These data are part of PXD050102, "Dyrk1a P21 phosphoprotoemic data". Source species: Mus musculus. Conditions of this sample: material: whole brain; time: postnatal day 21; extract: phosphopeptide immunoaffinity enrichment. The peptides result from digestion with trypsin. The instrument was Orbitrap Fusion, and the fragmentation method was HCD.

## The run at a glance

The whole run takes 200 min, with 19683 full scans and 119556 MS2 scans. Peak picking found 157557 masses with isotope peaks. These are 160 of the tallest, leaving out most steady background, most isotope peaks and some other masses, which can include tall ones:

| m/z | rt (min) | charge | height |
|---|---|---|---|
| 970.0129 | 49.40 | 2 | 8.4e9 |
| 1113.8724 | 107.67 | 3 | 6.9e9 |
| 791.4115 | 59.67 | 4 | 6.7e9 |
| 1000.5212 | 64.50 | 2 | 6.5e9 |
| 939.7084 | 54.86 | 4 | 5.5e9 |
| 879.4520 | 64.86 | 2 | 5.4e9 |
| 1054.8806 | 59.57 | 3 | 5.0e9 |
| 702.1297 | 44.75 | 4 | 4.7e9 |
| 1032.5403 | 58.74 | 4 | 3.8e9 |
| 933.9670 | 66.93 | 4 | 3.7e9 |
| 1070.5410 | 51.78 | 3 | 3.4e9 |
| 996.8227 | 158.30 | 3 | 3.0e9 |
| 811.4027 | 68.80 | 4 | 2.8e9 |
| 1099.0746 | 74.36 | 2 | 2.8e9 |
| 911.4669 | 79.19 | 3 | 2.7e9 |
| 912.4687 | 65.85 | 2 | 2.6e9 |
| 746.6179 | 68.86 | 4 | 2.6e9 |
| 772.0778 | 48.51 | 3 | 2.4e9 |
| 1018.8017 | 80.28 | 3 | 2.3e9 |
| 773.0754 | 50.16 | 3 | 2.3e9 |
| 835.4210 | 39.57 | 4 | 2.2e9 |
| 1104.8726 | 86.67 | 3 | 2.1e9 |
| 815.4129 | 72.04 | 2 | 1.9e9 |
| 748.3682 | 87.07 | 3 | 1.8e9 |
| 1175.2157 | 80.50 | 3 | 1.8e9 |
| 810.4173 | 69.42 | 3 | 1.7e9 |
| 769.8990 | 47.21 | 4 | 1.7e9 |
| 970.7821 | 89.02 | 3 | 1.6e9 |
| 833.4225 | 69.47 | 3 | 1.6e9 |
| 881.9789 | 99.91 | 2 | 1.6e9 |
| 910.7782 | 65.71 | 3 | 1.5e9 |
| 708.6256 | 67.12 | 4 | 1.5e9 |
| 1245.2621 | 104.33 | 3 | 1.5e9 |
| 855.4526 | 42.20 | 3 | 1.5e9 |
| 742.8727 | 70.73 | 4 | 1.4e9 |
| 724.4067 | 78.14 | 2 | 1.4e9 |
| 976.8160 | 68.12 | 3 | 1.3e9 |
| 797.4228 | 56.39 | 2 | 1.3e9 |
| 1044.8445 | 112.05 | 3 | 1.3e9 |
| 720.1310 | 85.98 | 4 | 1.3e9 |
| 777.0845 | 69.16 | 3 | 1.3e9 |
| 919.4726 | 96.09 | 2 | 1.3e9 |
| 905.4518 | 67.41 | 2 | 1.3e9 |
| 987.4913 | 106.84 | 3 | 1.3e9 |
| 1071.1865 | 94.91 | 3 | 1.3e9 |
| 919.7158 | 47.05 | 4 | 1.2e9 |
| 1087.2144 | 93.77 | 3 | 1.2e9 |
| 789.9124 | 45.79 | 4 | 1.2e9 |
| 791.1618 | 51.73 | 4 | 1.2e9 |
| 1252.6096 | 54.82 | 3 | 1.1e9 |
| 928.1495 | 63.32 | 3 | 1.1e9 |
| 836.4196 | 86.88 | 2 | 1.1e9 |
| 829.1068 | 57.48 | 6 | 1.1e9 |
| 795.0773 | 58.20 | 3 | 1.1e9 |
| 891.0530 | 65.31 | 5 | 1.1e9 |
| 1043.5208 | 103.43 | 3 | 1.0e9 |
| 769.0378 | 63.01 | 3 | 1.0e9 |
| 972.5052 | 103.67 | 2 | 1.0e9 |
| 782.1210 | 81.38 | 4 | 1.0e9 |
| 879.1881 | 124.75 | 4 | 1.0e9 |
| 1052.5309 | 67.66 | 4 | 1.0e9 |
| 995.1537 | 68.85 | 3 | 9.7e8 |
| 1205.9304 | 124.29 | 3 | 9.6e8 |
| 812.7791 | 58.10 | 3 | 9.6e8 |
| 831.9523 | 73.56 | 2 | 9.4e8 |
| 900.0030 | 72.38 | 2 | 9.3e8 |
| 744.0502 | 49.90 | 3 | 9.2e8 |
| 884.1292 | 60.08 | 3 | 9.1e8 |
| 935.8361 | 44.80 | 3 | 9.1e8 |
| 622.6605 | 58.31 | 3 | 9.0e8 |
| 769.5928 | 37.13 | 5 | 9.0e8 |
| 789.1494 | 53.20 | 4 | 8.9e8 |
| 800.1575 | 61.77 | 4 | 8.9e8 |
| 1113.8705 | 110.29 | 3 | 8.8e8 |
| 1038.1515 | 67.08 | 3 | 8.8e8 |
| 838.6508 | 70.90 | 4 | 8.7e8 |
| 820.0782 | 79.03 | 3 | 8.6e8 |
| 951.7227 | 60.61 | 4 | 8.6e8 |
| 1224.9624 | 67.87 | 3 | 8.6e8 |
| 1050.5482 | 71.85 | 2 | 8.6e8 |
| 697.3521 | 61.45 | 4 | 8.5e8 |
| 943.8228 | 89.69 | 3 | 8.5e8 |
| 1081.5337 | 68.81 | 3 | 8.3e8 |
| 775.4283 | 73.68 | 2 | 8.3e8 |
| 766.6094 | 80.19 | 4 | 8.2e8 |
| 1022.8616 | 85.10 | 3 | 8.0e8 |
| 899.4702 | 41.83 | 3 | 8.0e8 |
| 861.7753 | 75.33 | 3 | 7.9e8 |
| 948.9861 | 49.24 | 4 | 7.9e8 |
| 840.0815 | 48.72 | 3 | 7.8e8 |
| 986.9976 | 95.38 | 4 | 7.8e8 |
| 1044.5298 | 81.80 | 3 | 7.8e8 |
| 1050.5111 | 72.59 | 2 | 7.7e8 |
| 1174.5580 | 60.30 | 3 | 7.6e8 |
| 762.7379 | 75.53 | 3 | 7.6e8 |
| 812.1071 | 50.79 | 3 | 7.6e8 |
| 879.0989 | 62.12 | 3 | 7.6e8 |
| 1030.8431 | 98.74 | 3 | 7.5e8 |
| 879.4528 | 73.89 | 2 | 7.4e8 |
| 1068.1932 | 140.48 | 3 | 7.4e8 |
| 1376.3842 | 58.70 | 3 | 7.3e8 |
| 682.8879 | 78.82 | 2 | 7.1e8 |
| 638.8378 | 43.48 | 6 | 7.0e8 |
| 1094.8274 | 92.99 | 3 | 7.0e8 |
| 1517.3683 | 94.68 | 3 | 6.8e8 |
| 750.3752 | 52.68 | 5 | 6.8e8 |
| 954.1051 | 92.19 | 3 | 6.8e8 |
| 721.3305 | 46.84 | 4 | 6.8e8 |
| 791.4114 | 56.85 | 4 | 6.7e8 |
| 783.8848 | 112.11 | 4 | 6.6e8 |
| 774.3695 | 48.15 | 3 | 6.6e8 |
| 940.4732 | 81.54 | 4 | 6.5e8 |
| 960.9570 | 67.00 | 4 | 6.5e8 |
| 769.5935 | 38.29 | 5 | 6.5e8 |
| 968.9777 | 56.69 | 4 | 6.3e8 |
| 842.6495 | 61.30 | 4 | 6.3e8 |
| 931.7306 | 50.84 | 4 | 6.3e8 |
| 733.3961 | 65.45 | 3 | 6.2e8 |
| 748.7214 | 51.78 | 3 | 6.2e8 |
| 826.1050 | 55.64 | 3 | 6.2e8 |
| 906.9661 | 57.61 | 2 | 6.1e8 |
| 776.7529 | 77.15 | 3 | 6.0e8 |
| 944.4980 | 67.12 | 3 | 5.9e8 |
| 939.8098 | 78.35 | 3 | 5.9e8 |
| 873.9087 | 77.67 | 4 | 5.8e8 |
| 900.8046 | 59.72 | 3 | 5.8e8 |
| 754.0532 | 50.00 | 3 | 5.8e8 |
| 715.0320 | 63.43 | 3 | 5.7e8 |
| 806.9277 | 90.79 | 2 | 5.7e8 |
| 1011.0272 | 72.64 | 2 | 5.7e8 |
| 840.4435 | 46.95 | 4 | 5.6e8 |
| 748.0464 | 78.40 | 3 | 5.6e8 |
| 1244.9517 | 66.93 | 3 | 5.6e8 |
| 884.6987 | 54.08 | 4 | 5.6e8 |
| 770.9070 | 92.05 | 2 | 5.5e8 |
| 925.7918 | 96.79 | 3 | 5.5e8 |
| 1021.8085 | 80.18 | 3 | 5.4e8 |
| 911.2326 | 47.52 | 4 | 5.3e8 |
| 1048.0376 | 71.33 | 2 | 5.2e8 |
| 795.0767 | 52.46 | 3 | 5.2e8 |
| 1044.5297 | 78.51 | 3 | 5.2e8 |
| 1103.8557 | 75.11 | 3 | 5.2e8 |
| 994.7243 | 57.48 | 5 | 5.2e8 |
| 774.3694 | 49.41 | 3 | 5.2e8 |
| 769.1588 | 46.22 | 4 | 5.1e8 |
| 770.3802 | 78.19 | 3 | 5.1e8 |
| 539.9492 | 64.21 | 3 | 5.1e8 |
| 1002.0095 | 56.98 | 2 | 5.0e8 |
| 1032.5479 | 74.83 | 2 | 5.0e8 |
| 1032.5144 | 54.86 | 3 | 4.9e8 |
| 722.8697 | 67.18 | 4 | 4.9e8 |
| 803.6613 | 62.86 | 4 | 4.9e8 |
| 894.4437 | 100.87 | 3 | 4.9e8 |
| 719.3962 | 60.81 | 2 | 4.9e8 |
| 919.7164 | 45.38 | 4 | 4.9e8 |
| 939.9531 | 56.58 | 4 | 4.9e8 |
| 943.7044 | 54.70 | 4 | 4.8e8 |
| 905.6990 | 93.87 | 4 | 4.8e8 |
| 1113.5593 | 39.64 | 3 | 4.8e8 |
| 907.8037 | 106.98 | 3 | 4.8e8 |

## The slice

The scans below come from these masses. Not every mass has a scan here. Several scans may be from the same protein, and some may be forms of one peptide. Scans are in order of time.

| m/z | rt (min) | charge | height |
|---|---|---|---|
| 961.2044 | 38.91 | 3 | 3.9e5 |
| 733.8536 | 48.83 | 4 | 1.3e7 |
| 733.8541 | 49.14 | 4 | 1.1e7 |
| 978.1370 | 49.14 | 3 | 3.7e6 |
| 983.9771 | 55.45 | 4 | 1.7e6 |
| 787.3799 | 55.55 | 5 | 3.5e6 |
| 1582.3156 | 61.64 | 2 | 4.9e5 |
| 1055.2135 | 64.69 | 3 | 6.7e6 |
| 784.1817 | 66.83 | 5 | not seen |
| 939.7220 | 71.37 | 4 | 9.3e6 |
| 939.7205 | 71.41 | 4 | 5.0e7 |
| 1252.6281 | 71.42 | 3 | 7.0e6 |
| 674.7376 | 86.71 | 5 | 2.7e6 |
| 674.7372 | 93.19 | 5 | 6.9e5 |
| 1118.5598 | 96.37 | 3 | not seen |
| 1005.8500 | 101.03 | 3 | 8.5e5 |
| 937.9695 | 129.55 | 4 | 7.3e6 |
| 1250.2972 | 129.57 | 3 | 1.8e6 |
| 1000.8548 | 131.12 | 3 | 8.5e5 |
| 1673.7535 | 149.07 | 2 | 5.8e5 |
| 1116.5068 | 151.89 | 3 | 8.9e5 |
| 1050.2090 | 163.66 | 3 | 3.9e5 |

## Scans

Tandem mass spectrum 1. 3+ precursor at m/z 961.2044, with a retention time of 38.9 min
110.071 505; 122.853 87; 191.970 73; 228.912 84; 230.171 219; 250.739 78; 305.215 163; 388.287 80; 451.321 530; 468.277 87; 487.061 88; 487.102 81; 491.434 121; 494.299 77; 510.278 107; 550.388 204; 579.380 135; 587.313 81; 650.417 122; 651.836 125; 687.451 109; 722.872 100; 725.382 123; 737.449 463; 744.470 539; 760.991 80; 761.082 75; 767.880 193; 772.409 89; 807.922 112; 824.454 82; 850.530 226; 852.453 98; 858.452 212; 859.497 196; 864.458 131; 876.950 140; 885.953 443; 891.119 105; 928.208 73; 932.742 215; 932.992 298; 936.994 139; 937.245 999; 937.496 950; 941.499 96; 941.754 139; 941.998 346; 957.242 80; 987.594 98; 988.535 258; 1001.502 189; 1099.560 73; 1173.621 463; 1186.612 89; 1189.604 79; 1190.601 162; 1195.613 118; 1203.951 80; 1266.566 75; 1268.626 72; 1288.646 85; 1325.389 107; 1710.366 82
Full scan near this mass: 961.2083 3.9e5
What each peak is: no ion series assigned
Likeliest peptide: not identified

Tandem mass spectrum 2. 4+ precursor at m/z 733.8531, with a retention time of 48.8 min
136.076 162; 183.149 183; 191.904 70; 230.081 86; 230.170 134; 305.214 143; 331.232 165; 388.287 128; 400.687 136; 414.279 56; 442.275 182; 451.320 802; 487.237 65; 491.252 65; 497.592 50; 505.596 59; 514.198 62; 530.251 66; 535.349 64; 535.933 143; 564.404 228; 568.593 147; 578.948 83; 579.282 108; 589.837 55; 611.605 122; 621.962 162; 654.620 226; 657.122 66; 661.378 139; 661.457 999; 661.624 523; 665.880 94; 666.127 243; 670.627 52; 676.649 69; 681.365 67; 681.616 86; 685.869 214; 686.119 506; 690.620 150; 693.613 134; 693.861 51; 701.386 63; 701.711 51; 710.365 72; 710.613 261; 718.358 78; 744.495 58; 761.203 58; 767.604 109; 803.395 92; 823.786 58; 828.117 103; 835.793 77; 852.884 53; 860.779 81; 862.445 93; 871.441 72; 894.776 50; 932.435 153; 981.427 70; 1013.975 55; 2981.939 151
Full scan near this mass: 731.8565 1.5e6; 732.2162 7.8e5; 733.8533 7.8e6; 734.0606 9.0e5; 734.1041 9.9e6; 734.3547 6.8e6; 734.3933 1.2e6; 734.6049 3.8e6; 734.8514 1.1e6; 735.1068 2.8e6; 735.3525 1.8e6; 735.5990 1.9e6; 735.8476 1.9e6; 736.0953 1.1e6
What each peak is: 451.32 -> y1 +K[+304.2071], 564.40 -> y2 +I, 661.46 -> y3 +P, 331.23 -> y3²⁺, 442.28 -> b1 +[+304.2071]-H, 514.20 -> b5²⁺, 487.24 -> b6³⁺ +K[+304.2071], 530.25 -> b7³⁺ +E, 568.59 -> b8³⁺ +D, 611.61 -> b9³⁺ +E, 981.43 -> b10²⁺ +E, 654.62 -> b10³⁺, 744.50 -> y4-CH4SO, 400.69 -> b4-H3PO4²⁺, 681.37 -> b6-H3PO4²⁺, 803.40 -> b8-H3PO4²⁺, 932.44 -> b10-H3PO4²⁺, 1013.98 -> b11-H3PO4²⁺, 414.28 -> a1, 136.08 -> Imm-Y, 305.21 -> tag ion
Likeliest peptide: [+304.2071]-HC[+57.0215]S[+79.9663]EEK[+304.2071]EDEEYM[+15.9949]PIK[+304.2071]
How sure: 0.99
Alternatives: none close
Protein: Peptidyl-prolyl cis-trans isomerase-like 4 (Ppil4, Q9CXG3)

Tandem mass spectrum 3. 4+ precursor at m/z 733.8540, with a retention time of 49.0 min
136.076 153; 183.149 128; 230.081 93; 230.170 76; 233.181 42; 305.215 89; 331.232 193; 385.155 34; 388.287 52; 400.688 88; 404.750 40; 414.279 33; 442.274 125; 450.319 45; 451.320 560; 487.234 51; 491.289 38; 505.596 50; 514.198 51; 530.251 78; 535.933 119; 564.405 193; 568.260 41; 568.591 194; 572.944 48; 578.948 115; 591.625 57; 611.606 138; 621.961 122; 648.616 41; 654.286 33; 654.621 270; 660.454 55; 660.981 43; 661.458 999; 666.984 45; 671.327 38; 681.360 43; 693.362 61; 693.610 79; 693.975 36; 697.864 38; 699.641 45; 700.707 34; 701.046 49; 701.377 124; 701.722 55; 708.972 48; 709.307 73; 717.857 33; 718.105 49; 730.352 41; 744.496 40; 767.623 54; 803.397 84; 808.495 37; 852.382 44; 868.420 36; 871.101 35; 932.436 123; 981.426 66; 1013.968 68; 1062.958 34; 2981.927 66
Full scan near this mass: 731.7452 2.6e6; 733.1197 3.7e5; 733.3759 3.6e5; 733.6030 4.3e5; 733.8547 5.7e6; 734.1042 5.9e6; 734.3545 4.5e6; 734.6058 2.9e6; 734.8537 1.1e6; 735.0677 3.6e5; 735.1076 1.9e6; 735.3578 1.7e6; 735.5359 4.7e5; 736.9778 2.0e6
Same precursor as scan 2 and at about the same time. Shared peaks include scan 2's b8³⁺, b9³⁺, b10²⁺, b10³⁺, y1, y2, y3 and y3²⁺.
What each peak is: 451.32 -> y1 +K[+304.2071], 564.41 -> y2 +I, 661.46 -> y3 +P, 331.23 -> y3²⁺, 808.50 -> y4 +M[+15.9949], 404.75 -> y4²⁺, 442.27 -> b1 +[+304.2071]-H, 385.16 -> b3²⁺ +C[+57.0215]S[+79.9663], 514.20 -> b5²⁺ +EE, 730.35 -> b6²⁺ +K[+304.2071], 487.23 -> b6³⁺, 530.25 -> b7³⁺ +E, 852.38 -> b8²⁺ +D, 568.59 -> b8³⁺, 611.61 -> b9³⁺ +E, 981.43 -> b10²⁺ +E, 654.62 -> b10³⁺, 1062.96 -> b11²⁺ +Y, 708.97 -> b11³⁺, 744.50 -> y4-CH4SO, 671.33 -> b3-H3PO4, 400.69 -> b4-H3PO4²⁺, 681.36 -> b6-H3PO4²⁺, 803.40 -> b8-H3PO4²⁺, 932.44 -> b10-H3PO4²⁺, 1013.97 -> b11-H3PO4²⁺, 414.28 -> a1, 717.86 -> prec-CH4SO⁴⁺, 136.08 -> Imm-Y, 305.22 -> tag ion, 709.31 -> b11³⁺ M+1, 718.11 -> prec-CH4SO⁴⁺ M+1
Likeliest peptide: [+304.2071]-HC[+57.0215]S[+79.9663]EEK[+304.2071]EDEEYM[+15.9949]PIK[+304.2071]
How sure: 0.99
Alternatives: none close
Protein: Peptidyl-prolyl cis-trans isomerase-like 4 (Ppil4, Q9CXG3)

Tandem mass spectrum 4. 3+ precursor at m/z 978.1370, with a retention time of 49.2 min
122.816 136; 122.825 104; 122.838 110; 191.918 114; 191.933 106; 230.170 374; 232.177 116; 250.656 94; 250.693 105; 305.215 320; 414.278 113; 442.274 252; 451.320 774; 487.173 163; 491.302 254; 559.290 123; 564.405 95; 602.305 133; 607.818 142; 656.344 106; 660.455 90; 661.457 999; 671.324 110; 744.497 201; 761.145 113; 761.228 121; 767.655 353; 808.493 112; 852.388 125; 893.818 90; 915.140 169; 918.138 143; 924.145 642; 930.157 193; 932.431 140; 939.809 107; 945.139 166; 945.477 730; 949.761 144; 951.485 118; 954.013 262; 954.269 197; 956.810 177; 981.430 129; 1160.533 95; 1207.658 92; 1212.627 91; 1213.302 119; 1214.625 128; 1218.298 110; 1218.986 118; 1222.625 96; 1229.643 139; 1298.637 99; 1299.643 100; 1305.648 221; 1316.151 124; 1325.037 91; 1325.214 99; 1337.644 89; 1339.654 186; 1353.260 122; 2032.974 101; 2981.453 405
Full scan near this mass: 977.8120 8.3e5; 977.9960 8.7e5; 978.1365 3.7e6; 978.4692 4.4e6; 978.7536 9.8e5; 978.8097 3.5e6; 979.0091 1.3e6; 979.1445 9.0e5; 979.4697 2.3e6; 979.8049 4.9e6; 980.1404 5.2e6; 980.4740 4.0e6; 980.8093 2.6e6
The same neutral mass as scan 3, at another charge and at about the same time. Recurring here: that scan's b1, b8²⁺, b10²⁺, y1, y2, y3 and y4.
What each peak is: 451.32 -> y1 +K[+304.2071], 564.41 -> y2 +I, 661.46 -> y3 +P, 808.49 -> y4 +M[+15.9949], 1229.64 -> y7 +EEY, 442.27 -> b1 +[+304.2071]-H, 602.31 -> b2 +C[+57.0215], 852.39 -> b8²⁺, 981.43 -> b10²⁺ +EE, 744.50 -> y4-CH4SO, 1212.63 -> y7-NH3, 671.32 -> b3-H3PO4, 932.43 -> b10-H3PO4²⁺, 414.28 -> a1, 945.48 -> prec-H3PO4³⁺, 956.81 -> prec-CH4SO³⁺, 305.22 -> tag ion
Likeliest peptide: [+304.2071]-HC[+57.0215]S[+79.9663]EEK[+304.2071]EDEEYM[+15.9949]PIK[+304.2071]
How sure: 0.99
Alternatives: none close
Protein: Peptidyl-prolyl cis-trans isomerase-like 4 (Ppil4, Q9CXG3)

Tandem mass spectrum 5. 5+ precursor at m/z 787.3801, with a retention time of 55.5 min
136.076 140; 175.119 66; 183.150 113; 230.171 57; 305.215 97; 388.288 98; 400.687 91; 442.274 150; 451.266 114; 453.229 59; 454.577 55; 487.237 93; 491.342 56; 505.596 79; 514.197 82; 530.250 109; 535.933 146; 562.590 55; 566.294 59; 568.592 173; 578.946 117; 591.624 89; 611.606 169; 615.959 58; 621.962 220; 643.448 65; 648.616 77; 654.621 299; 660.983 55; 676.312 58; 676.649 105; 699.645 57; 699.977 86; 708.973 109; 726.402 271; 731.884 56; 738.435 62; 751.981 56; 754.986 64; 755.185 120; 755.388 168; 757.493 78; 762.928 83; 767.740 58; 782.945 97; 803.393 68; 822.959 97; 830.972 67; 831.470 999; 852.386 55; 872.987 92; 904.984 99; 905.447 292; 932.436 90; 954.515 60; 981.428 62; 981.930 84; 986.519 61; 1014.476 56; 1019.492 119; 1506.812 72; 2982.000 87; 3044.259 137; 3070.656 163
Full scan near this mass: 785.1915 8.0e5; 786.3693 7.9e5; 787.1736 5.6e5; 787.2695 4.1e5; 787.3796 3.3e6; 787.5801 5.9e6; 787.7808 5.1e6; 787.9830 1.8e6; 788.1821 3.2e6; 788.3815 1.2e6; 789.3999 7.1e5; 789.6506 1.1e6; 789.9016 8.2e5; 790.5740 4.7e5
Against scan 4, the neutral mass is about 1000.47 Da heavier. The peaks in common include that scan's b1, b8²⁺ and b10²⁺.
What each peak is: 175.12 -> y1 +R, 451.27 -> y3 +IY, 566.29 -> y4 +D, 905.45 -> y7 +PNQ, 453.23 -> y7²⁺, 1019.49 -> y8 +N, 726.40 -> y9²⁺ +K[+304.2071], 782.95 -> y10²⁺ +I, 831.47 -> y11²⁺ +P, 904.98 -> y12²⁺ +M[+15.9949], 986.52 -> y13²⁺ +Y, 442.27 -> b1 +[+304.2071]-H, 514.20 -> b5²⁺, 487.24 -> b6³⁺ +K[+304.2071], 530.25 -> b7³⁺ +E, 852.39 -> b8²⁺ +D, 568.59 -> b8³⁺, 611.61 -> b9³⁺ +E, 981.43 -> b10²⁺ +E, 654.62 -> b10³⁺, 708.97 -> b11³⁺ +Y, 822.96 -> y11-NH3²⁺, 872.99 -> y12-CH4SO²⁺, 954.52 -> y13-CH4SO²⁺, 400.69 -> b4-H3PO4²⁺, 803.39 -> b8-H3PO4²⁺, 932.44 -> b10-H3PO4²⁺, 643.45 -> int(PIK[+304.2071]), 757.49 -> int(PIK[+304.2071]N), 136.08 -> Imm-Y, 305.22 -> tag ion, 981.93 -> b10²⁺ M+1
Likeliest peptide: [+304.2071]-HC[+57.0215]S[+79.9663]EEK[+304.2071]EDEEYM[+15.9949]PIK[+304.2071]NPNQDIYR
How sure: 0.99
Alternatives: none close
Protein: Peptidyl-prolyl cis-trans isomerase-like 4 (Ppil4, Q9CXG3)

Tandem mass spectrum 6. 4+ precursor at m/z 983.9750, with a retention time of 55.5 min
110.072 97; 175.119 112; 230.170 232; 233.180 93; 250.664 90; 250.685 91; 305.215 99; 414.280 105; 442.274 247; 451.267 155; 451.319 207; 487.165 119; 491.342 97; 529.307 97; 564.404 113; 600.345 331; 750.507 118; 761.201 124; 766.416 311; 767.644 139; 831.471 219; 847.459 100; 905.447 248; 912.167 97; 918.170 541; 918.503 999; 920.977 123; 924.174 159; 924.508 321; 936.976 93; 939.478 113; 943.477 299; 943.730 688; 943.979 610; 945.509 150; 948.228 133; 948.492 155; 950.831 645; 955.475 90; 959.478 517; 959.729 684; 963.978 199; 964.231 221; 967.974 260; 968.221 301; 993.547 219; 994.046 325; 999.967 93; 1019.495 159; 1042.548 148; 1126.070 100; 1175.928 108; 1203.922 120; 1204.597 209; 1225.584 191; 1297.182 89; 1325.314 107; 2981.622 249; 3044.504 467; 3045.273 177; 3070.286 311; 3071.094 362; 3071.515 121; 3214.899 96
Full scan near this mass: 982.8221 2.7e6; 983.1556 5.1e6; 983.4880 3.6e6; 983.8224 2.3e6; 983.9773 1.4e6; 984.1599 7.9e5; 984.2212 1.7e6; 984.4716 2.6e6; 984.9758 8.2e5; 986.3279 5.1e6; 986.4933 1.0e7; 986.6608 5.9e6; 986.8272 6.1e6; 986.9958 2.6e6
Same neutral mass as scan 5, at another charge and at about the same time. The peaks in common include scan 5's b1, y1, y3, y7, y8 and y11²⁺.
What each peak is: 175.12 -> y1 +R, 451.27 -> y3 +IY, 905.45 -> y7, 1019.50 -> y8 +N, 831.47 -> y11²⁺ +PIK[+304.2071], 442.27 -> b1 +[+304.2071]-H, 414.28 -> a1, 959.48 -> prec-H3PO4⁴⁺, 967.97 -> prec-CH4SO⁴⁺, 110.07 -> Imm-H, 305.22 -> tag ion, 959.73 -> prec-H3PO4⁴⁺ M+1, 968.22 -> prec-CH4SO⁴⁺ M+1
Likeliest peptide: [+304.2071]-HC[+57.0215]S[+79.9663]EEK[+304.2071]EDEEYM[+15.9949]PIK[+304.2071]NPNQDIYR
How sure: 0.60
Alternatives: [+304.2071]-HC[+57.0215]SEEK[+304.2071]EDEEY[+79.9663]M[+15.9949]PIK[+304.2071]NPNQDIYR (0.30)
Too few site-determining ions to place the modification firmly.
Protein: Peptidyl-prolyl cis-trans isomerase-like 4 (Ppil4, Q9CXG3)

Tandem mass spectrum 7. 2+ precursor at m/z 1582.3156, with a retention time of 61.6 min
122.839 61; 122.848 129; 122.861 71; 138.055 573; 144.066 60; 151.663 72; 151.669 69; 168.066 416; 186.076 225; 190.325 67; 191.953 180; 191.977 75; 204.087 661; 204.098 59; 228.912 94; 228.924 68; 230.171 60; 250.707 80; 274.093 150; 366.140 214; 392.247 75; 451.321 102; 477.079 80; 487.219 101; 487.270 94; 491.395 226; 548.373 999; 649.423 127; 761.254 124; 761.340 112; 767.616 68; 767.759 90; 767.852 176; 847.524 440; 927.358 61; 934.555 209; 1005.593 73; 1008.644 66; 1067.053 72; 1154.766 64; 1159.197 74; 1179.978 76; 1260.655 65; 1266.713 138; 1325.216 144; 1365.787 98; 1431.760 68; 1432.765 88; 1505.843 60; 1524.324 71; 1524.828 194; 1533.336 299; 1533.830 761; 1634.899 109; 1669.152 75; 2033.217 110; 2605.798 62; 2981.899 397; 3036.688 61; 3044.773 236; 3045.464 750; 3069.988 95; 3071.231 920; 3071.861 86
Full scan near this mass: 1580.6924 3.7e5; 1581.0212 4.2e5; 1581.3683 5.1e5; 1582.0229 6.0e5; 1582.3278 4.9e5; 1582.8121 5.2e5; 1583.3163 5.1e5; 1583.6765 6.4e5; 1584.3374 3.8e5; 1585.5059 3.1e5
What each peak is: 451.32 -> y1 +K[+304.2071], 548.37 -> y2 +P, 649.42 -> y3 +T, 847.52 -> y5 +PT, 934.56 -> y6 +S, 1005.59 -> y7 +A, 1431.76 -> y11, 392.25 -> b1 +[+304.2071]-S, 1008.64 -> b4 +SPK[+304.2071], 1266.71 -> b6 +EE, 1365.79 -> b7 +V, 1505.84 -> b9-H3PO4, 1634.90 -> b10-H3PO4, 1533.34 -> prec-H3PO4²⁺, 1432.77 -> y11 M+1, 1533.83 -> prec-H3PO4²⁺ M+1
Likeliest peptide: [+304.2071]-SSPK[+304.2071]EEVAS[+79.9663]EPEEAASPTTPK[+304.2071]
How sure: 0.99
Alternatives: none close
Protein: Nucleolar protein 56 (Nop56, Q9D6Z1)

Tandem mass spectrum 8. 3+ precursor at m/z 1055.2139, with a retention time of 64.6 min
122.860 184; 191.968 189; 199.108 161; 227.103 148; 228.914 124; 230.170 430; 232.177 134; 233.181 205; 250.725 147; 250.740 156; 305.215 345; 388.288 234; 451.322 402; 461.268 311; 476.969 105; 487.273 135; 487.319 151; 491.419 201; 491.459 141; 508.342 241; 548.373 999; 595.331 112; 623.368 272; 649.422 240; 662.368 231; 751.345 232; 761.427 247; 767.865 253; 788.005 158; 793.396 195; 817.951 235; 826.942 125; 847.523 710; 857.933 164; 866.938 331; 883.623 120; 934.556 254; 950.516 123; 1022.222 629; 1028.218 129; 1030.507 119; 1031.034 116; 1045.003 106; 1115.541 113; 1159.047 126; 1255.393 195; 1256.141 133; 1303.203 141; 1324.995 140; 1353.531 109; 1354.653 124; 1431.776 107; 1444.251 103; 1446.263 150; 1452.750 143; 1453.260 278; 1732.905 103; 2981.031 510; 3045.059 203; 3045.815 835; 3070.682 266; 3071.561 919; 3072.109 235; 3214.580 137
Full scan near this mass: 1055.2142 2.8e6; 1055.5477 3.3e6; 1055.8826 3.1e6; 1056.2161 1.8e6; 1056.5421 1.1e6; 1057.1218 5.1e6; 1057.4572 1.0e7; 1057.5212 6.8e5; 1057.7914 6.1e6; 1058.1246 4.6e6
Same neutral mass as scan 7, at another charge, but 3 min later. A modification may sit on another residue here, which would move the fragments between the two sites. The peaks in common include that scan's y1, y2, y3, y5, y6 and y11.
What each peak is: 451.32 -> y1 +K[+304.2071], 548.37 -> y2 +P, 649.42 -> y3 +T, 847.52 -> y5 +PT, 934.56 -> y6 +S, 1431.78 -> y11, 1303.20 -> y19²⁺, 866.94 -> b10²⁺, 1115.54 -> b15²⁺, 1159.05 -> b16²⁺ +S, 461.27 -> b2-H3PO4, 817.95 -> b10-H3PO4²⁺, 857.93 -> b10-H2O²⁺, 1031.03 -> b14-H3PO4²⁺, 305.22 -> tag ion
Likeliest peptide: [+304.2071]-SS[+79.9663]PK[+304.2071]EEVASEPEEAASPTTPK[+304.2071]
How sure: 0.70
Alternatives: [+304.2071]-S[+79.9663]SPK[+304.2071]EEVASEPEEAASPTTPK[+304.2071] (0.10); [+304.2071]-SSPK[+304.2071]EEVAS[+79.9663]EPEEAASPTTPK[+304.2071] (0.10)
Too few site-determining ions to place the modification firmly.
Protein: Nucleolar protein 56 (Nop56, Q9D6Z1)

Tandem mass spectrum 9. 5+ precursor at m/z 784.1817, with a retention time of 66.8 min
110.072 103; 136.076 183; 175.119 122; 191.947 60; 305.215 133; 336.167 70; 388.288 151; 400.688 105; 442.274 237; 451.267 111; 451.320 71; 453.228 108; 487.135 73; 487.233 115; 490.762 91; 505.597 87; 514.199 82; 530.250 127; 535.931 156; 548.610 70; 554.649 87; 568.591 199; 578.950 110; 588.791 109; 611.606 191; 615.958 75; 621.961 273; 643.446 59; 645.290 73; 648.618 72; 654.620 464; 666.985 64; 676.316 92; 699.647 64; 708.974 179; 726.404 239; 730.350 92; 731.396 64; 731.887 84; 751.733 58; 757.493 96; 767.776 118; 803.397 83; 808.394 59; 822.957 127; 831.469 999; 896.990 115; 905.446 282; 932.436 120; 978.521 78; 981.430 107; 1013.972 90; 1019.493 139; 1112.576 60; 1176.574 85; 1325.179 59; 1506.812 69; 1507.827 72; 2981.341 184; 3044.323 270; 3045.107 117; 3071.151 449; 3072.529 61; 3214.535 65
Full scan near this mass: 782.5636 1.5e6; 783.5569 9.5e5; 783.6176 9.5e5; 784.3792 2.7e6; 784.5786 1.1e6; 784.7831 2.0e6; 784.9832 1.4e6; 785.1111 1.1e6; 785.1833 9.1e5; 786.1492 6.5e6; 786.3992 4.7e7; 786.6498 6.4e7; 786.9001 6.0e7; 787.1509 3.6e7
Against scan 5, this peptide measures about 15.99 Da lighter. Shared peaks include scan 5's b11³⁺, y1, y3, y7, y7²⁺, y8, y9²⁺ and y11²⁺. Moved by the same mass, divided by the ion's charge: that scan's y12²⁺ to 896.99, y13²⁺ to 978.52.
What each peak is: 175.12 -> y1 +R, 451.27 -> y3 +IY, 808.39 -> y6 +NQD, 905.45 -> y7 +P, 453.23 -> y7²⁺, 1019.49 -> y8 +N, 726.40 -> y9²⁺ +K[+304.2071], 831.47 -> y11²⁺ +PI, 554.65 -> y11³⁺, 896.99 -> y12²⁺ +M, 978.52 -> y13²⁺ +Y, 442.27 -> b1 +[+304.2071]-H, 514.20 -> b5²⁺, 730.35 -> b6²⁺ +K[+304.2071], 487.23 -> b6³⁺, 530.25 -> b7³⁺ +E, 568.59 -> b8³⁺ +D, 611.61 -> b9³⁺ +E, 981.43 -> b10²⁺ +E, 654.62 -> b10³⁺, 708.97 -> b11³⁺ +Y, 822.96 -> y11-NH3²⁺, 336.17 -> b3-H3PO4²⁺, 400.69 -> b4-H3PO4²⁺, 803.40 -> b8-H3PO4²⁺, 932.44 -> b10-H3PO4²⁺, 1013.97 -> b11-H3PO4²⁺, 643.45 -> int(PIK[+304.2071]), 757.49 -> int(PIK[+304.2071]N), 110.07 -> Imm-H, 136.08 -> Imm-Y, 305.22 -> tag ion
Likeliest peptide: [+304.2071]-HC[+57.0215]S[+79.9663]EEK[+304.2071]EDEEYMPIK[+304.2071]NPNQDIYR
How sure: 0.99
Alternatives: none close
Protein: Peptidyl-prolyl cis-trans isomerase-like 4 (Ppil4, Q9CXG3)

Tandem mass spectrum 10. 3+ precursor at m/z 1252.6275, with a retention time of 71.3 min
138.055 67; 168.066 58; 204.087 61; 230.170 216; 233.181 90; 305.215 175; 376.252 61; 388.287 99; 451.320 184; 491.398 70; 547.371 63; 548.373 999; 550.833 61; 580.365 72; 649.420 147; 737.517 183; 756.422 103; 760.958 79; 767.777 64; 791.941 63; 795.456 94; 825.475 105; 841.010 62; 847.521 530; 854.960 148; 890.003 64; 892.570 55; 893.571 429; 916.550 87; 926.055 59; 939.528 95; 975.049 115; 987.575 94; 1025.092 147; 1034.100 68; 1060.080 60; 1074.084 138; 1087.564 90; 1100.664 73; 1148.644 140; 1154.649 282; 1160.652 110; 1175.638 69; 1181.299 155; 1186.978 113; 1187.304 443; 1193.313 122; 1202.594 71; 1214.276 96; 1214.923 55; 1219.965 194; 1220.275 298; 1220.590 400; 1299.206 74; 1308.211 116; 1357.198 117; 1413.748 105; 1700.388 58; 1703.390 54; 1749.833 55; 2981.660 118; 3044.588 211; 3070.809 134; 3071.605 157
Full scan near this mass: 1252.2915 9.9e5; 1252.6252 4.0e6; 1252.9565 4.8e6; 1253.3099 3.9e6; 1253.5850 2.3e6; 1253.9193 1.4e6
Relative to scan 7, this peptide measures about 592.24 Da heavier. Recurring here: scan 7's y1, y2, y3 and y5.
What each peak is: 451.32 -> y1 +K[+304.2071], 548.37 -> y2 +P, 649.42 -> y3 +T, 847.52 -> y5 +PT, 737.52 -> b1 +[+304.2071]-K[+304.2071], 760.96 -> b5²⁺, 825.48 -> b6²⁺ +E, 890.00 -> b7²⁺ +E, 939.53 -> b8²⁺ +V, 975.05 -> b9²⁺ +A, 916.55 -> y6-H3PO4, 987.58 -> y7-H3PO4, 1413.75 -> y11-H3PO4, 893.57 -> b3-H3PO4, 841.01 -> b7-H3PO4²⁺, 926.06 -> b9-H3PO4²⁺, 1074.08 -> b11-H3PO4²⁺, 1219.97 -> prec-H3PO4³⁺, 305.22 -> tag ion
Likeliest peptide: [+304.2071]-K[+304.2071]SS[+79.9663]PK[+304.2071]EEVAS[+79.9663]EPEEAAS[+79.9663]PTTPK[+304.2071]
How sure: 0.90
Alternatives: [+304.2071]-K[+304.2071]S[+79.9663]SPK[+304.2071]EEVAS[+79.9663]EPEEAAS[+79.9663]PTTPK[+304.2071] (0.05)
Too few site-determining ions to place the modification firmly.
Protein: Nucleolar protein 56 (Nop56, Q9D6Z1)

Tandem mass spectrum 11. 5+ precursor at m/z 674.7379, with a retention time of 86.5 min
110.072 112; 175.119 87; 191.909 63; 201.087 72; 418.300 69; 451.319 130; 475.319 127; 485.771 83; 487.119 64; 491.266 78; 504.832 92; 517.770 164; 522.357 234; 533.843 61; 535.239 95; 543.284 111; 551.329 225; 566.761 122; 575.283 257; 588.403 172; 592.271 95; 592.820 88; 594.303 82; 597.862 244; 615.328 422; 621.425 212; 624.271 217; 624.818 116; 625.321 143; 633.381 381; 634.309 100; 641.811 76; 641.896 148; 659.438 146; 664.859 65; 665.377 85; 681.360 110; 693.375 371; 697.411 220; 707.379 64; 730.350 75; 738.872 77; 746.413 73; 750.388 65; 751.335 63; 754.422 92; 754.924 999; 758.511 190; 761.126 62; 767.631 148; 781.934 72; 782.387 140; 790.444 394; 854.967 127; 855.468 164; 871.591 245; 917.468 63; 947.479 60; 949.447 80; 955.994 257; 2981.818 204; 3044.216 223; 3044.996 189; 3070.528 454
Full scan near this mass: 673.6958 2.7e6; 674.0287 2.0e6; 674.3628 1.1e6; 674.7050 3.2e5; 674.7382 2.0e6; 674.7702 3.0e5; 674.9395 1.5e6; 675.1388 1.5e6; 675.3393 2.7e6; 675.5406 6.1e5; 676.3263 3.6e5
What each peak is: 175.12 -> y1 +R, 615.33 -> y5, 566.76 -> y9²⁺, 624.27 -> y10²⁺ +D, 730.35 -> y12²⁺ +LV, 418.30 -> b1 +[+304.2071]-L, 475.32 -> b2 +G, 588.40 -> b3 +I, 659.44 -> b4 +A, 758.51 -> b5 +V, 871.59 -> b6 +I, 504.83 -> b7²⁺ +H, 597.86 -> b9²⁺ +GE, 633.38 -> b10²⁺ +A, 697.41 -> b11²⁺ +Q, 754.92 -> b12²⁺ +D, 790.44 -> b13²⁺ +A, 854.97 -> b14²⁺ +E, 955.99 -> b16²⁺ +SD, 551.33 -> y5-CH4SO, 517.77 -> y9-H3PO4²⁺, 575.28 -> y10-H3PO4²⁺, 592.27 -> y10-CH4SO²⁺, 624.82 -> y11-H3PO4²⁺, 681.36 -> y12-H3PO4²⁺, 738.87 -> y13-H3PO4²⁺, 782.39 -> y14-H3PO4²⁺, 746.41 -> b12-NH3²⁺, 781.93 -> b13-NH3²⁺, 947.48 -> b16-NH3²⁺, 201.09 -> int(EA), 110.07 -> Imm-H, 625.32 -> y11-H3PO4²⁺ M+1, 855.47 -> b14²⁺ M+1
Likeliest peptide: [+304.2071]-LGIAVIHGEAQDAESDLVDGRHS[+79.9663]PPM[+15.9949]VR
How sure: 0.99
Alternatives: none close
Protein: Phosphoribosyl pyrophosphate synthase-associated protein 2 (Prpsap2, Q8R574)

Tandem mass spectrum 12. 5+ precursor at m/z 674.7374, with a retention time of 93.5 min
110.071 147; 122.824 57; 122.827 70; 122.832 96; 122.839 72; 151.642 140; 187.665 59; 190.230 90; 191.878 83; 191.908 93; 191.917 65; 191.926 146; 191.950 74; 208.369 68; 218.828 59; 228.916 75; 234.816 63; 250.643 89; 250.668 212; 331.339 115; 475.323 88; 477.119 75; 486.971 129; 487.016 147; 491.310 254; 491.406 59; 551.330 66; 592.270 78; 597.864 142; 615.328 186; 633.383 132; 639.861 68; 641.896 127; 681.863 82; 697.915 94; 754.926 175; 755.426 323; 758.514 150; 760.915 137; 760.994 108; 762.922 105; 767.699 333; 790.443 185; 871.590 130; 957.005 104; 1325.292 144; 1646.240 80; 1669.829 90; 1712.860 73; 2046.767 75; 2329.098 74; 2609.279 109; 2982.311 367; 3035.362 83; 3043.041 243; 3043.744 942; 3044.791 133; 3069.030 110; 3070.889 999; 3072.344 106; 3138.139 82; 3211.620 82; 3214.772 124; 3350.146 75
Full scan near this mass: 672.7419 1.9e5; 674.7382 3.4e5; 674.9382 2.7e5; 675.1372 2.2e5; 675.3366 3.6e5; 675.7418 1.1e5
Same precursor as scan 11, but 7 min later. Recurring here: that scan's b2, b5, b6, b9²⁺, b10²⁺, b12²⁺, b13²⁺ and y5.
What each peak is: 615.33 -> y5, 475.32 -> b2 +[+304.2071]-LG, 758.51 -> b5 +IAV, 871.59 -> b6 +I, 597.86 -> b9²⁺ +HGE, 633.38 -> b10²⁺ +A, 754.93 -> b12²⁺ +QD, 790.44 -> b13²⁺ +A, 551.33 -> y5-CH4SO, 110.07 -> Imm-H
Likeliest peptide: [+304.2071]-LGIAVIHGEAQDAESDLVDGRHS[+79.9663]PPM[+15.9949]VR
How sure: 0.60
Alternatives: [+304.2071]-LGIAVIHGEAQDAES[+79.9663]DLVDGRHSPPM[+15.9949]VR (0.30)
Too few site-determining ions to place the modification firmly.
Protein: Phosphoribosyl pyrophosphate synthase-associated protein 2 (Prpsap2, Q8R574)

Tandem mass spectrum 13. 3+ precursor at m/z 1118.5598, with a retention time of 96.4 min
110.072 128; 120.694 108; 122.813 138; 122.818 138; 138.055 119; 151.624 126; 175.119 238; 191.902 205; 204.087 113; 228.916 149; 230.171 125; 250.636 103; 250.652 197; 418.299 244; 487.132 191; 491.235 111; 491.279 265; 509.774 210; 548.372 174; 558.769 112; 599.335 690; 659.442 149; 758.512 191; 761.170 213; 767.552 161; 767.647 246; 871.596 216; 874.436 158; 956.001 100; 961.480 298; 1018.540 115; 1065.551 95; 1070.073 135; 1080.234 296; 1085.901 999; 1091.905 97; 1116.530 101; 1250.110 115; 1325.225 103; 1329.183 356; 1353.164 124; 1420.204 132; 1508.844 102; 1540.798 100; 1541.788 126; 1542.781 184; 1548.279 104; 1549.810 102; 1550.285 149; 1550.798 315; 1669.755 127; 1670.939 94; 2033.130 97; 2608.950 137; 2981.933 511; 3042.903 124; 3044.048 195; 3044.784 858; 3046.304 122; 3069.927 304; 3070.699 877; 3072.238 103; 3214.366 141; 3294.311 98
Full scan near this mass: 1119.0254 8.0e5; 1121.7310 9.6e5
Relative to scan 11, the neutral mass is about 16.00 Da lighter. Recurring here: scan 11's b1, b4, b5, b6, b16²⁺ and y1. Moved by the same mass: that scan's y5 to 599.34.
What each peak is: 175.12 -> y1 +R, 599.34 -> y5, 418.30 -> b1 +[+304.2071]-L, 659.44 -> b4 +GIA, 758.51 -> b5 +V, 871.60 -> b6 +I, 1508.84 -> b12, 956.00 -> b16²⁺, 1018.54 -> y9-H3PO4, 509.77 -> y9-H3PO4²⁺, 874.44 -> y16-H3PO4²⁺, 1329.18 -> b23-H3PO4²⁺, 1085.90 -> prec-H3PO4³⁺, 110.07 -> Imm-H
Likeliest peptide: [+304.2071]-LGIAVIHGEAQDAESDLVDGRHS[+79.9663]PPMVR
How sure: 0.90
Alternatives: none close
Protein: Phosphoribosyl pyrophosphate synthase-associated protein 2 (Prpsap2, Q8R574)

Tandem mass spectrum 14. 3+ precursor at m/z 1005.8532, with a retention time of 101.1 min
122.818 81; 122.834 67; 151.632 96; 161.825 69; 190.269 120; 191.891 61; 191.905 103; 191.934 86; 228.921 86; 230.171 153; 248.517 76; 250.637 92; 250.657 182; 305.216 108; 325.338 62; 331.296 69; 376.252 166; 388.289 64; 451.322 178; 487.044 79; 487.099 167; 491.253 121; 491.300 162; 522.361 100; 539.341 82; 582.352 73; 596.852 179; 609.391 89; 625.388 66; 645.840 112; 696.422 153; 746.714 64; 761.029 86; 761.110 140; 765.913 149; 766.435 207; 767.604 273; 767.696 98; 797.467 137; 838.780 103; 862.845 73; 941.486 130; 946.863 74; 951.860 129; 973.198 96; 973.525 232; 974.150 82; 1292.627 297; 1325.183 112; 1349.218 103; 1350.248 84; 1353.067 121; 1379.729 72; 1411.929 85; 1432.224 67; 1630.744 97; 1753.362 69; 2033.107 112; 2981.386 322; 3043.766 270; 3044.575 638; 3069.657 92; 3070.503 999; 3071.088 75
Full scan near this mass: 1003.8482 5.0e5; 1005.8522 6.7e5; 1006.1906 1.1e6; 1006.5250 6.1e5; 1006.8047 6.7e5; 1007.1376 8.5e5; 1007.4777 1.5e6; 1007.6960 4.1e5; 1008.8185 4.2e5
What each peak is: 451.32 -> y1 +K[+304.2071], 522.36 -> y2 +A, 609.39 -> y3 +S, 696.42 -> y4 +S, 797.47 -> y5 +T, 376.25 -> b1 +[+304.2071]-A, 582.35 -> b5²⁺, 766.44 -> b9-H3PO4²⁺, 973.20 -> prec-H3PO4³⁺, 305.22 -> tag ion, 973.53 -> prec-H3PO4³⁺ M+1
Likeliest peptide: [+304.2071]-APK[+304.2071]EELAS[+79.9663]DLEEM[+15.9949]ATSSAK[+304.2071]
How sure: 0.90
Alternatives: none close
Protein: Nucleolar protein 56 (Nop56, Q9D6Z1)

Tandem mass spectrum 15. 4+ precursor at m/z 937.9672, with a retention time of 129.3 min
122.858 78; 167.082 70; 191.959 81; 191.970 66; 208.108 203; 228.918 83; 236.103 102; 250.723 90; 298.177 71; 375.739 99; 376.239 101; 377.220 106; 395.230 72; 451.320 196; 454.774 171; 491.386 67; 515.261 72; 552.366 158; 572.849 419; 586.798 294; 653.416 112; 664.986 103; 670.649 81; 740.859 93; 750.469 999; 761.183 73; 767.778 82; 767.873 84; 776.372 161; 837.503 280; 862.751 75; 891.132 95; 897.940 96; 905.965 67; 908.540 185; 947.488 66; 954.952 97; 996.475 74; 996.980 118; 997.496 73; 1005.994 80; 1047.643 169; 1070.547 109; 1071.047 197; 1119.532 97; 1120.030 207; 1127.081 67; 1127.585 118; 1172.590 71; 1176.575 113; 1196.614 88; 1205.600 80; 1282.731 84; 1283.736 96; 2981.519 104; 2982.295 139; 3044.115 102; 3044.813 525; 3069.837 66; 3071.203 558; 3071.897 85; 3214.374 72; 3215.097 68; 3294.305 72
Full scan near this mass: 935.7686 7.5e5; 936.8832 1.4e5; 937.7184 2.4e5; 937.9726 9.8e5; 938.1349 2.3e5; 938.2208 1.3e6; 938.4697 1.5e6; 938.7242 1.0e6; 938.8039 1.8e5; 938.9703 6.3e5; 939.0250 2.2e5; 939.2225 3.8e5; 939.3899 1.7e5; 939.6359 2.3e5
What each peak is: 451.32 -> y1 +K[+304.2071], 552.37 -> y2 +T, 653.42 -> y3 +T, 750.47 -> y4 +P, 375.74 -> y4²⁺, 837.50 -> y5 +S, 1047.64 -> y7 +PL, 572.85 -> y8²⁺ +P, 740.86 -> b9²⁺, 776.37 -> b10²⁺ +A, 954.95 -> b13²⁺ +LED, 670.65 -> b14³⁺ +T, 1119.53 -> b16²⁺ +VE, 908.54 -> b5-H3PO4, 454.77 -> b5-H3PO4²⁺, 1172.59 -> b7-H3PO4, 586.80 -> b7-H3PO4²⁺, 905.97 -> b13-H3PO4²⁺, 996.48 -> b14-H2O²⁺, 1070.55 -> b16-H3PO4²⁺, 1127.08 -> b17-H3PO4²⁺, 298.18 -> int(PLS), 395.23 -> int(PPLS), 996.98 -> b14-H2O²⁺ M+1, 1071.05 -> b16-H3PO4²⁺ M+1, 1120.03 -> b16²⁺ M+1, 1127.59 -> b17-H3PO4²⁺ M+1
Likeliest peptide: [+304.2071]-HQVRT[+79.9663]PS[+79.9663]PLALEDTVELSS[+79.9663]PPLSPTTK[+304.2071]
How sure: 0.80
Alternatives: [+304.2071]-HQVRT[+79.9663]PS[+79.9663]PLALEDTVELS[+79.9663]SPPLSPTTK[+304.2071] (0.15)
Too few site-determining ions to place the modification firmly.
Protein: Lymphocyte-specific protein 1 (Lsp1, P19973)

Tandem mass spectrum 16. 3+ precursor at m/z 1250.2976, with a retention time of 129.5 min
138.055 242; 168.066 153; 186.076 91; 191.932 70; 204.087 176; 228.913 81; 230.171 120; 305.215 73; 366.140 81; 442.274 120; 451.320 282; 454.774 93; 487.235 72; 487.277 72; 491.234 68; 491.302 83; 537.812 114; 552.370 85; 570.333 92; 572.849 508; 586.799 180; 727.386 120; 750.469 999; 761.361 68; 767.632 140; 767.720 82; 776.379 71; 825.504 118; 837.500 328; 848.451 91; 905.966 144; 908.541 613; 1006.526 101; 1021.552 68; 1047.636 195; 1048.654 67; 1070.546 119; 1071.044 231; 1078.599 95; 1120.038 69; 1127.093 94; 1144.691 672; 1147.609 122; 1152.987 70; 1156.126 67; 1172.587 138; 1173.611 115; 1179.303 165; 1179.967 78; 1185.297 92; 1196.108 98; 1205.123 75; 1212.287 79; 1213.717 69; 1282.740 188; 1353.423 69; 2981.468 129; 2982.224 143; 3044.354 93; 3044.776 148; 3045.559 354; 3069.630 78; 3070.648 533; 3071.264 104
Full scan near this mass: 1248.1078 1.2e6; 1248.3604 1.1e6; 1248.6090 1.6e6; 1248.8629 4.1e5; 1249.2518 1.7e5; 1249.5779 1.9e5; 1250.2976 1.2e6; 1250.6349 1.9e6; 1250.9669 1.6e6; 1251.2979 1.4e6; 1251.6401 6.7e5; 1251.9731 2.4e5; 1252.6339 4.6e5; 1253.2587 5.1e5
What each peak is: 451.32 -> y1 +K[+304.2071], 552.37 -> y2 +T, 750.47 -> y4 +PT, 837.50 -> y5 +S, 1047.64 -> y7 +PL, 1144.69 -> y8 +P, 572.85 -> y8²⁺, 442.27 -> b1 +[+304.2071]-H, 570.33 -> b2 +Q, 825.50 -> b4 +VR, 1006.53 -> b5 +T[+79.9663], 776.38 -> b10²⁺, 1213.72 -> y9-H3PO4, 908.54 -> b5-H3PO4, 454.77 -> b5-H3PO4²⁺, 1172.59 -> b7-H3PO4, 586.80 -> b7-H3PO4²⁺, 727.39 -> b10-H3PO4²⁺, 848.45 -> b12-H3PO4²⁺, 905.97 -> b13-H3PO4²⁺, 1070.55 -> b16-H3PO4²⁺, 1127.09 -> b17-H3PO4²⁺, 305.22 -> tag ion, 1071.04 -> b16-H3PO4²⁺ M+1
Likeliest peptide: [+304.2071]-HQVRT[+79.9663]PS[+79.9663]PLALEDTVELSS[+79.9663]PPLSPTTK[+304.2071]
How sure: 0.95
Alternatives: none close
Protein: Lymphocyte-specific protein 1 (Lsp1, P19973)

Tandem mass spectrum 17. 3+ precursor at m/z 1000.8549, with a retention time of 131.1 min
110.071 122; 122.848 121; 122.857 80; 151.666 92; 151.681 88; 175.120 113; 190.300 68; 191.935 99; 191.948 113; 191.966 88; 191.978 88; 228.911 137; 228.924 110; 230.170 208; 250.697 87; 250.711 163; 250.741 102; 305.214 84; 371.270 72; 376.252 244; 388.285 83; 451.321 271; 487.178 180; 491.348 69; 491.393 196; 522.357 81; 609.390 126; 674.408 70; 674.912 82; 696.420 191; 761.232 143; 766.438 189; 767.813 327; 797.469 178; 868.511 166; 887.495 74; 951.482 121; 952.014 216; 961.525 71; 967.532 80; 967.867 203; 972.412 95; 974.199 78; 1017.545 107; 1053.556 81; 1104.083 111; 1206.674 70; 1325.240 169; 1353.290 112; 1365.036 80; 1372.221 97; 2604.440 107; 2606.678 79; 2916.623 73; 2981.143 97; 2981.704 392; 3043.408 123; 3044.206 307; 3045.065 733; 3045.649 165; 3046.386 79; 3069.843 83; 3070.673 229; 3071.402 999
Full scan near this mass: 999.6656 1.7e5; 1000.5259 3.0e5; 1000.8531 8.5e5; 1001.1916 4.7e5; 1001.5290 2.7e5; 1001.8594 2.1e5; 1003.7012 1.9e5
What each peak is: 451.32 -> y1 +K[+304.2071], 522.36 -> y2 +A, 609.39 -> y3 +S, 696.42 -> y4 +S, 797.47 -> y5 +T, 868.51 -> y6 +A, 376.25 -> b1 +[+304.2071]-A, 674.41 -> b7²⁺, 766.44 -> b9-H3PO4²⁺, 887.50 -> b11-H3PO4²⁺, 952.01 -> b12-H3PO4²⁺, 1017.55 -> b13-H3PO4²⁺, 967.87 -> prec-H3PO4³⁺, 305.21 -> tag ion, 674.91 -> b7²⁺ M+1
Likeliest peptide: [+304.2071]-APK[+304.2071]EELAS[+79.9663]DLEEMATSSAK[+304.2071] via the M+1 peak
How sure: 0.99
Alternatives: none close
Protein: Nucleolar protein 56 (Nop56, Q9D6Z1)

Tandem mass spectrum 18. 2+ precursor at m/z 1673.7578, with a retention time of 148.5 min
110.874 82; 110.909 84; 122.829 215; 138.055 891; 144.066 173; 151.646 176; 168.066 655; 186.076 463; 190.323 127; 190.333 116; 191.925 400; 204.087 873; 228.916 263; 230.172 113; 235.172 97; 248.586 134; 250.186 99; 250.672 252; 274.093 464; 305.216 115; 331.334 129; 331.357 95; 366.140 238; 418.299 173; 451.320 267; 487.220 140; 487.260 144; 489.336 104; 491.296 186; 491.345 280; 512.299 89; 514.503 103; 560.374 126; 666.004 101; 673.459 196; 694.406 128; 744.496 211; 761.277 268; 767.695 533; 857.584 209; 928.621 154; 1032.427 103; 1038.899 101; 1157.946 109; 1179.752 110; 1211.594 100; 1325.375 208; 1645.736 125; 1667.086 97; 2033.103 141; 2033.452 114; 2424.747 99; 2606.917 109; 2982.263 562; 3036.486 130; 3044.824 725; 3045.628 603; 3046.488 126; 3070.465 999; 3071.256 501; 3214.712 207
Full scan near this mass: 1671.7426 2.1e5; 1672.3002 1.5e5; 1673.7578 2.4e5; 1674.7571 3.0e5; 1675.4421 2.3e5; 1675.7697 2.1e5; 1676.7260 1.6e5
What each peak is: 451.32 -> y1 +K[+304.2071], 694.41 -> y3 +NE, 1211.59 -> y7, 418.30 -> b1 +[+304.2071]-L, 489.34 -> b2 +A, 560.37 -> b3 +A, 673.46 -> b4 +L, 744.50 -> b5 +A, 857.58 -> b6 +L, 928.62 -> b7 +A, 305.22 -> tag ion
Likeliest peptide: [+304.2071]-LAALALAS[+79.9663]SENSST[+79.9663]PEEC[+57.0215]EEVNEK[+304.2071]
How sure: 0.15
Alternatives: [+304.2071]-LAALALAS[+79.9663]SENSS[+79.9663]TPEEC[+57.0215]EEVNEK[+304.2071] (0.15); [+304.2071]-LAALALAS[+79.9663]S[+79.9663]ENSSTPEEC[+57.0215]EEVNEK[+304.2071] (0.15); [+304.2071]-LAALALAS[+79.9663]SENS[+79.9663]STPEEC[+57.0215]EEVNEK[+304.2071] (0.15)
Too few site-determining ions to place the modification firmly.
Protein: Nucleolar protein 56 (Nop56, Q9D6Z1), if the peptide is right

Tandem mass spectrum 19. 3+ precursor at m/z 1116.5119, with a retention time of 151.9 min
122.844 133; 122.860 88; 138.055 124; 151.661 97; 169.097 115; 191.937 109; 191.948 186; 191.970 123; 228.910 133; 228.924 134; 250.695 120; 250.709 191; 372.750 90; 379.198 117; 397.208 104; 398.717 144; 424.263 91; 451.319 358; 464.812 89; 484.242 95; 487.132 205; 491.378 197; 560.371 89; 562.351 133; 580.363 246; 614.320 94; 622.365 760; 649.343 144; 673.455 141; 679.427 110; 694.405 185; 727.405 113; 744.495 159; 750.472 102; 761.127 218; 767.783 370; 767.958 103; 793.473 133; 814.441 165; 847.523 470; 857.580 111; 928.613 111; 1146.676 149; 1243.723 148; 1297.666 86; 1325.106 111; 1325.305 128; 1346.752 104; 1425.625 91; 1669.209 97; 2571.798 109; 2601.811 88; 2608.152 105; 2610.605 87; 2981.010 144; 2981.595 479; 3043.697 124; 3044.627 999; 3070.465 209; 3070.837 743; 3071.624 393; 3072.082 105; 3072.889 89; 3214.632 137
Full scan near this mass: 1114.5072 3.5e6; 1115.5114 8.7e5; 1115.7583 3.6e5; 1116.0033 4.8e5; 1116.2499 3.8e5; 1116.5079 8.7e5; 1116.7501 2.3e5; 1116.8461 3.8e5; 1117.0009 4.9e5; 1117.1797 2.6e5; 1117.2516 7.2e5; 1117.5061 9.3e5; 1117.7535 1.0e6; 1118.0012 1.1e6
What each peak is: 451.32 -> y1 +K[+304.2071], 580.36 -> y2 +E, 694.41 -> y3 +N, 793.47 -> y4 +V, 560.37 -> b3 +[+304.2071]-LAA, 673.46 -> b4 +L, 744.50 -> b5 +A, 857.58 -> b6 +L, 928.61 -> b7 +A, 562.35 -> y2-H2O
Likeliest peptide: [+304.2071]-LAALALAS[+79.9663]SENSST[+79.9663]PEEC[+57.0215]EEVNEK[+304.2071] via the M+1 peak
How sure: 0.20
Alternatives: [+304.2071]-LAALALASS[+79.9663]ENSST[+79.9663]PEEC[+57.0215]EEVNEK[+304.2071] via the M+1 peak (0.15); [+304.2071]-LAALALAS[+79.9663]S[+79.9663]ENSSTPEEC[+57.0215]EEVNEK[+304.2071] via the M+1 peak (0.10); [+304.2071]-LAALALAS[+79.9663]SENS[+79.9663]STPEEC[+57.0215]EEVNEK[+304.2071] via the M+1 peak (0.10)
Too few site-determining ions to place the modification firmly.
Protein: Nucleolar protein 56 (Nop56, Q9D6Z1), if the peptide is right

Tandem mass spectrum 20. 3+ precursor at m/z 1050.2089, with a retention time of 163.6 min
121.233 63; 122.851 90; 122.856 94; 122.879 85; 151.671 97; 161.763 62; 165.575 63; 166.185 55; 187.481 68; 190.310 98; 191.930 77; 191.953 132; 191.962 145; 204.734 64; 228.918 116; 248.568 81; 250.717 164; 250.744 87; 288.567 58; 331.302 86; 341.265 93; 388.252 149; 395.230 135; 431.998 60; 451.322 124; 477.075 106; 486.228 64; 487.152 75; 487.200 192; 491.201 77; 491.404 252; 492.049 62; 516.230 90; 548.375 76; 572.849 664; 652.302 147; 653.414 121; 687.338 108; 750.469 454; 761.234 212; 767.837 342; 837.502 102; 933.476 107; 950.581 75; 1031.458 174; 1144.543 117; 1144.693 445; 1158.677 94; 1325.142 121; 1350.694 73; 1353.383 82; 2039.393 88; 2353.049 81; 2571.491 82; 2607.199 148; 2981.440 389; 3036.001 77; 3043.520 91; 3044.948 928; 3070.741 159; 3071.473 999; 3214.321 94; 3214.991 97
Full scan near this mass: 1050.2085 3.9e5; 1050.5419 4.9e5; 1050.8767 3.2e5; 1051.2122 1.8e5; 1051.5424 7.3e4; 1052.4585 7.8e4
Against scan 16, this peptide measures about 600.27 Da lighter. Recurring here: scan 16's y1, y4, y5, y8 and y8²⁺.
What each peak is: 451.32 -> y1 +K[+304.2071], 653.41 -> y3 +TT, 750.47 -> y4 +P, 837.50 -> y5 +S, 950.58 -> y6 +L, 1144.69 -> y8 +PP, 572.85 -> y8²⁺, 486.23 -> b1 +[+304.2071]-T[+79.9663], 1031.46 -> b6, 1144.54 -> b7 +L, 652.30 -> b3-H3PO4, 933.48 -> b6-H3PO4, 395.23 -> int(SPPL)
Likeliest peptide: [+304.2071]-T[+79.9663]PS[+79.9663]PLALEDTVELSSPPLSPTTK[+304.2071]
How sure: 0.90
Alternatives: none close
Protein: Lymphocyte-specific protein 1 (Lsp1, P19973)

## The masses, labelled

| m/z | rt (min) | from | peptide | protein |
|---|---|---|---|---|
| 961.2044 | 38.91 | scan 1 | unassigned | - |
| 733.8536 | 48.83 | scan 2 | [+304.2071]-HC[+57.0215]S[+79.9663]EEK[+304.2071]EDEEYM[+15.9949]PIK[+304.2071] | Ppil4 |
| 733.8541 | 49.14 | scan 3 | [+304.2071]-HC[+57.0215]S[+79.9663]EEK[+304.2071]EDEEYM[+15.9949]PIK[+304.2071] | Ppil4 |
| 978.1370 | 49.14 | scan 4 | [+304.2071]-HC[+57.0215]S[+79.9663]EEK[+304.2071]EDEEYM[+15.9949]PIK[+304.2071] | Ppil4 |
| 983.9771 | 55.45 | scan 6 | [+304.2071]-HC[+57.0215]S[+79.9663]EEK[+304.2071]EDEEYM[+15.9949]PIK[+304.2071]NPNQDIYR (site uncertain) | Ppil4 |
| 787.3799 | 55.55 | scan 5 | [+304.2071]-HC[+57.0215]S[+79.9663]EEK[+304.2071]EDEEYM[+15.9949]PIK[+304.2071]NPNQDIYR | Ppil4 |
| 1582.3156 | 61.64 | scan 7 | [+304.2071]-SSPK[+304.2071]EEVAS[+79.9663]EPEEAASPTTPK[+304.2071] | Nop56 |
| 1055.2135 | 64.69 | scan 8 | [+304.2071]-SS[+79.9663]PK[+304.2071]EEVASEPEEAASPTTPK[+304.2071] (site uncertain) | Nop56 |
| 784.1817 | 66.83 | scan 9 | [+304.2071]-HC[+57.0215]S[+79.9663]EEK[+304.2071]EDEEYMPIK[+304.2071]NPNQDIYR | Ppil4 |
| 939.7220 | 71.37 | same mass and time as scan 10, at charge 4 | [+304.2071]-K[+304.2071]SS[+79.9663]PK[+304.2071]EEVAS[+79.9663]EPEEAAS[+79.9663]PTTPK[+304.2071] (site uncertain) | Nop56 |
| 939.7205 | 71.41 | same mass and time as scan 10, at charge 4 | [+304.2071]-K[+304.2071]SS[+79.9663]PK[+304.2071]EEVAS[+79.9663]EPEEAAS[+79.9663]PTTPK[+304.2071] (site uncertain) | Nop56 |
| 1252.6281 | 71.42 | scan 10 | [+304.2071]-K[+304.2071]SS[+79.9663]PK[+304.2071]EEVAS[+79.9663]EPEEAAS[+79.9663]PTTPK[+304.2071] (site uncertain) | Nop56 |
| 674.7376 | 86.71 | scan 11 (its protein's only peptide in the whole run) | [+304.2071]-LGIAVIHGEAQDAESDLVDGRHS[+79.9663]PPM[+15.9949]VR | Prpsap2 (rests on one peptide) |
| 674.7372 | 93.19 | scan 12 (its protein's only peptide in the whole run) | [+304.2071]-LGIAVIHGEAQDAESDLVDGRHS[+79.9663]PPM[+15.9949]VR (site uncertain) | Prpsap2 (rests on one peptide) |
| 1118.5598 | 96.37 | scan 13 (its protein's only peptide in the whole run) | [+304.2071]-LGIAVIHGEAQDAESDLVDGRHS[+79.9663]PPMVR | Prpsap2 (rests on one peptide) |
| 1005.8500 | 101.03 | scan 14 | [+304.2071]-APK[+304.2071]EELAS[+79.9663]DLEEM[+15.9949]ATSSAK[+304.2071] | Nop56 |
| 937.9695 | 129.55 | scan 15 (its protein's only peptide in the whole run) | [+304.2071]-HQVRT[+79.9663]PS[+79.9663]PLALEDTVELSS[+79.9663]PPLSPTTK[+304.2071] (site uncertain) | Lsp1 (rests on one peptide) |
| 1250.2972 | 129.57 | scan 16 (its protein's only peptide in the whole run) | [+304.2071]-HQVRT[+79.9663]PS[+79.9663]PLALEDTVELSS[+79.9663]PPLSPTTK[+304.2071] | Lsp1 (rests on one peptide) |
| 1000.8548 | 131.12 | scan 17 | [+304.2071]-APK[+304.2071]EELAS[+79.9663]DLEEMATSSAK[+304.2071] via the M+1 peak | Nop56 |
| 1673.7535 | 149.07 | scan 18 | [+304.2071]-LAALALAS[+79.9663]SENSST[+79.9663]PEEC[+57.0215]EEVNEK[+304.2071] (only a guess) | Nop56, if the peptide is right |
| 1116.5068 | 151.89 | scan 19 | [+304.2071]-LAALALAS[+79.9663]SENSST[+79.9663]PEEC[+57.0215]EEVNEK[+304.2071] via the M+1 peak (only a guess) | Nop56, if the peptide is right |
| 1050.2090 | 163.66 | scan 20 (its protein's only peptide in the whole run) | [+304.2071]-T[+79.9663]PS[+79.9663]PLALEDTVELSSPPLSPTTK[+304.2071] | Lsp1 (rests on one peptide) |

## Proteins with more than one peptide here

- Scans 2, 3, 4, 5, 6 and 9: 2 peptides of Peptidyl-prolyl cis-trans isomerase-like 4 (Ppil4, Q9CXG3). These scans cover residues 391-413 of its 492 residues.
- Scans 7, 8, 10, 14 and 17: 3 peptides of Nucleolar protein 56 (Nop56, Q9D6Z1). These scans cover residues 506-524 and 527-548 of its 580 residues. Scans 18 and 19 may belong here too.
- Scans 15, 16 and 20: 2 peptides of Lymphocyte-specific protein 1 (Lsp1, P19973). These scans cover residues 162-188 of its 330 residues.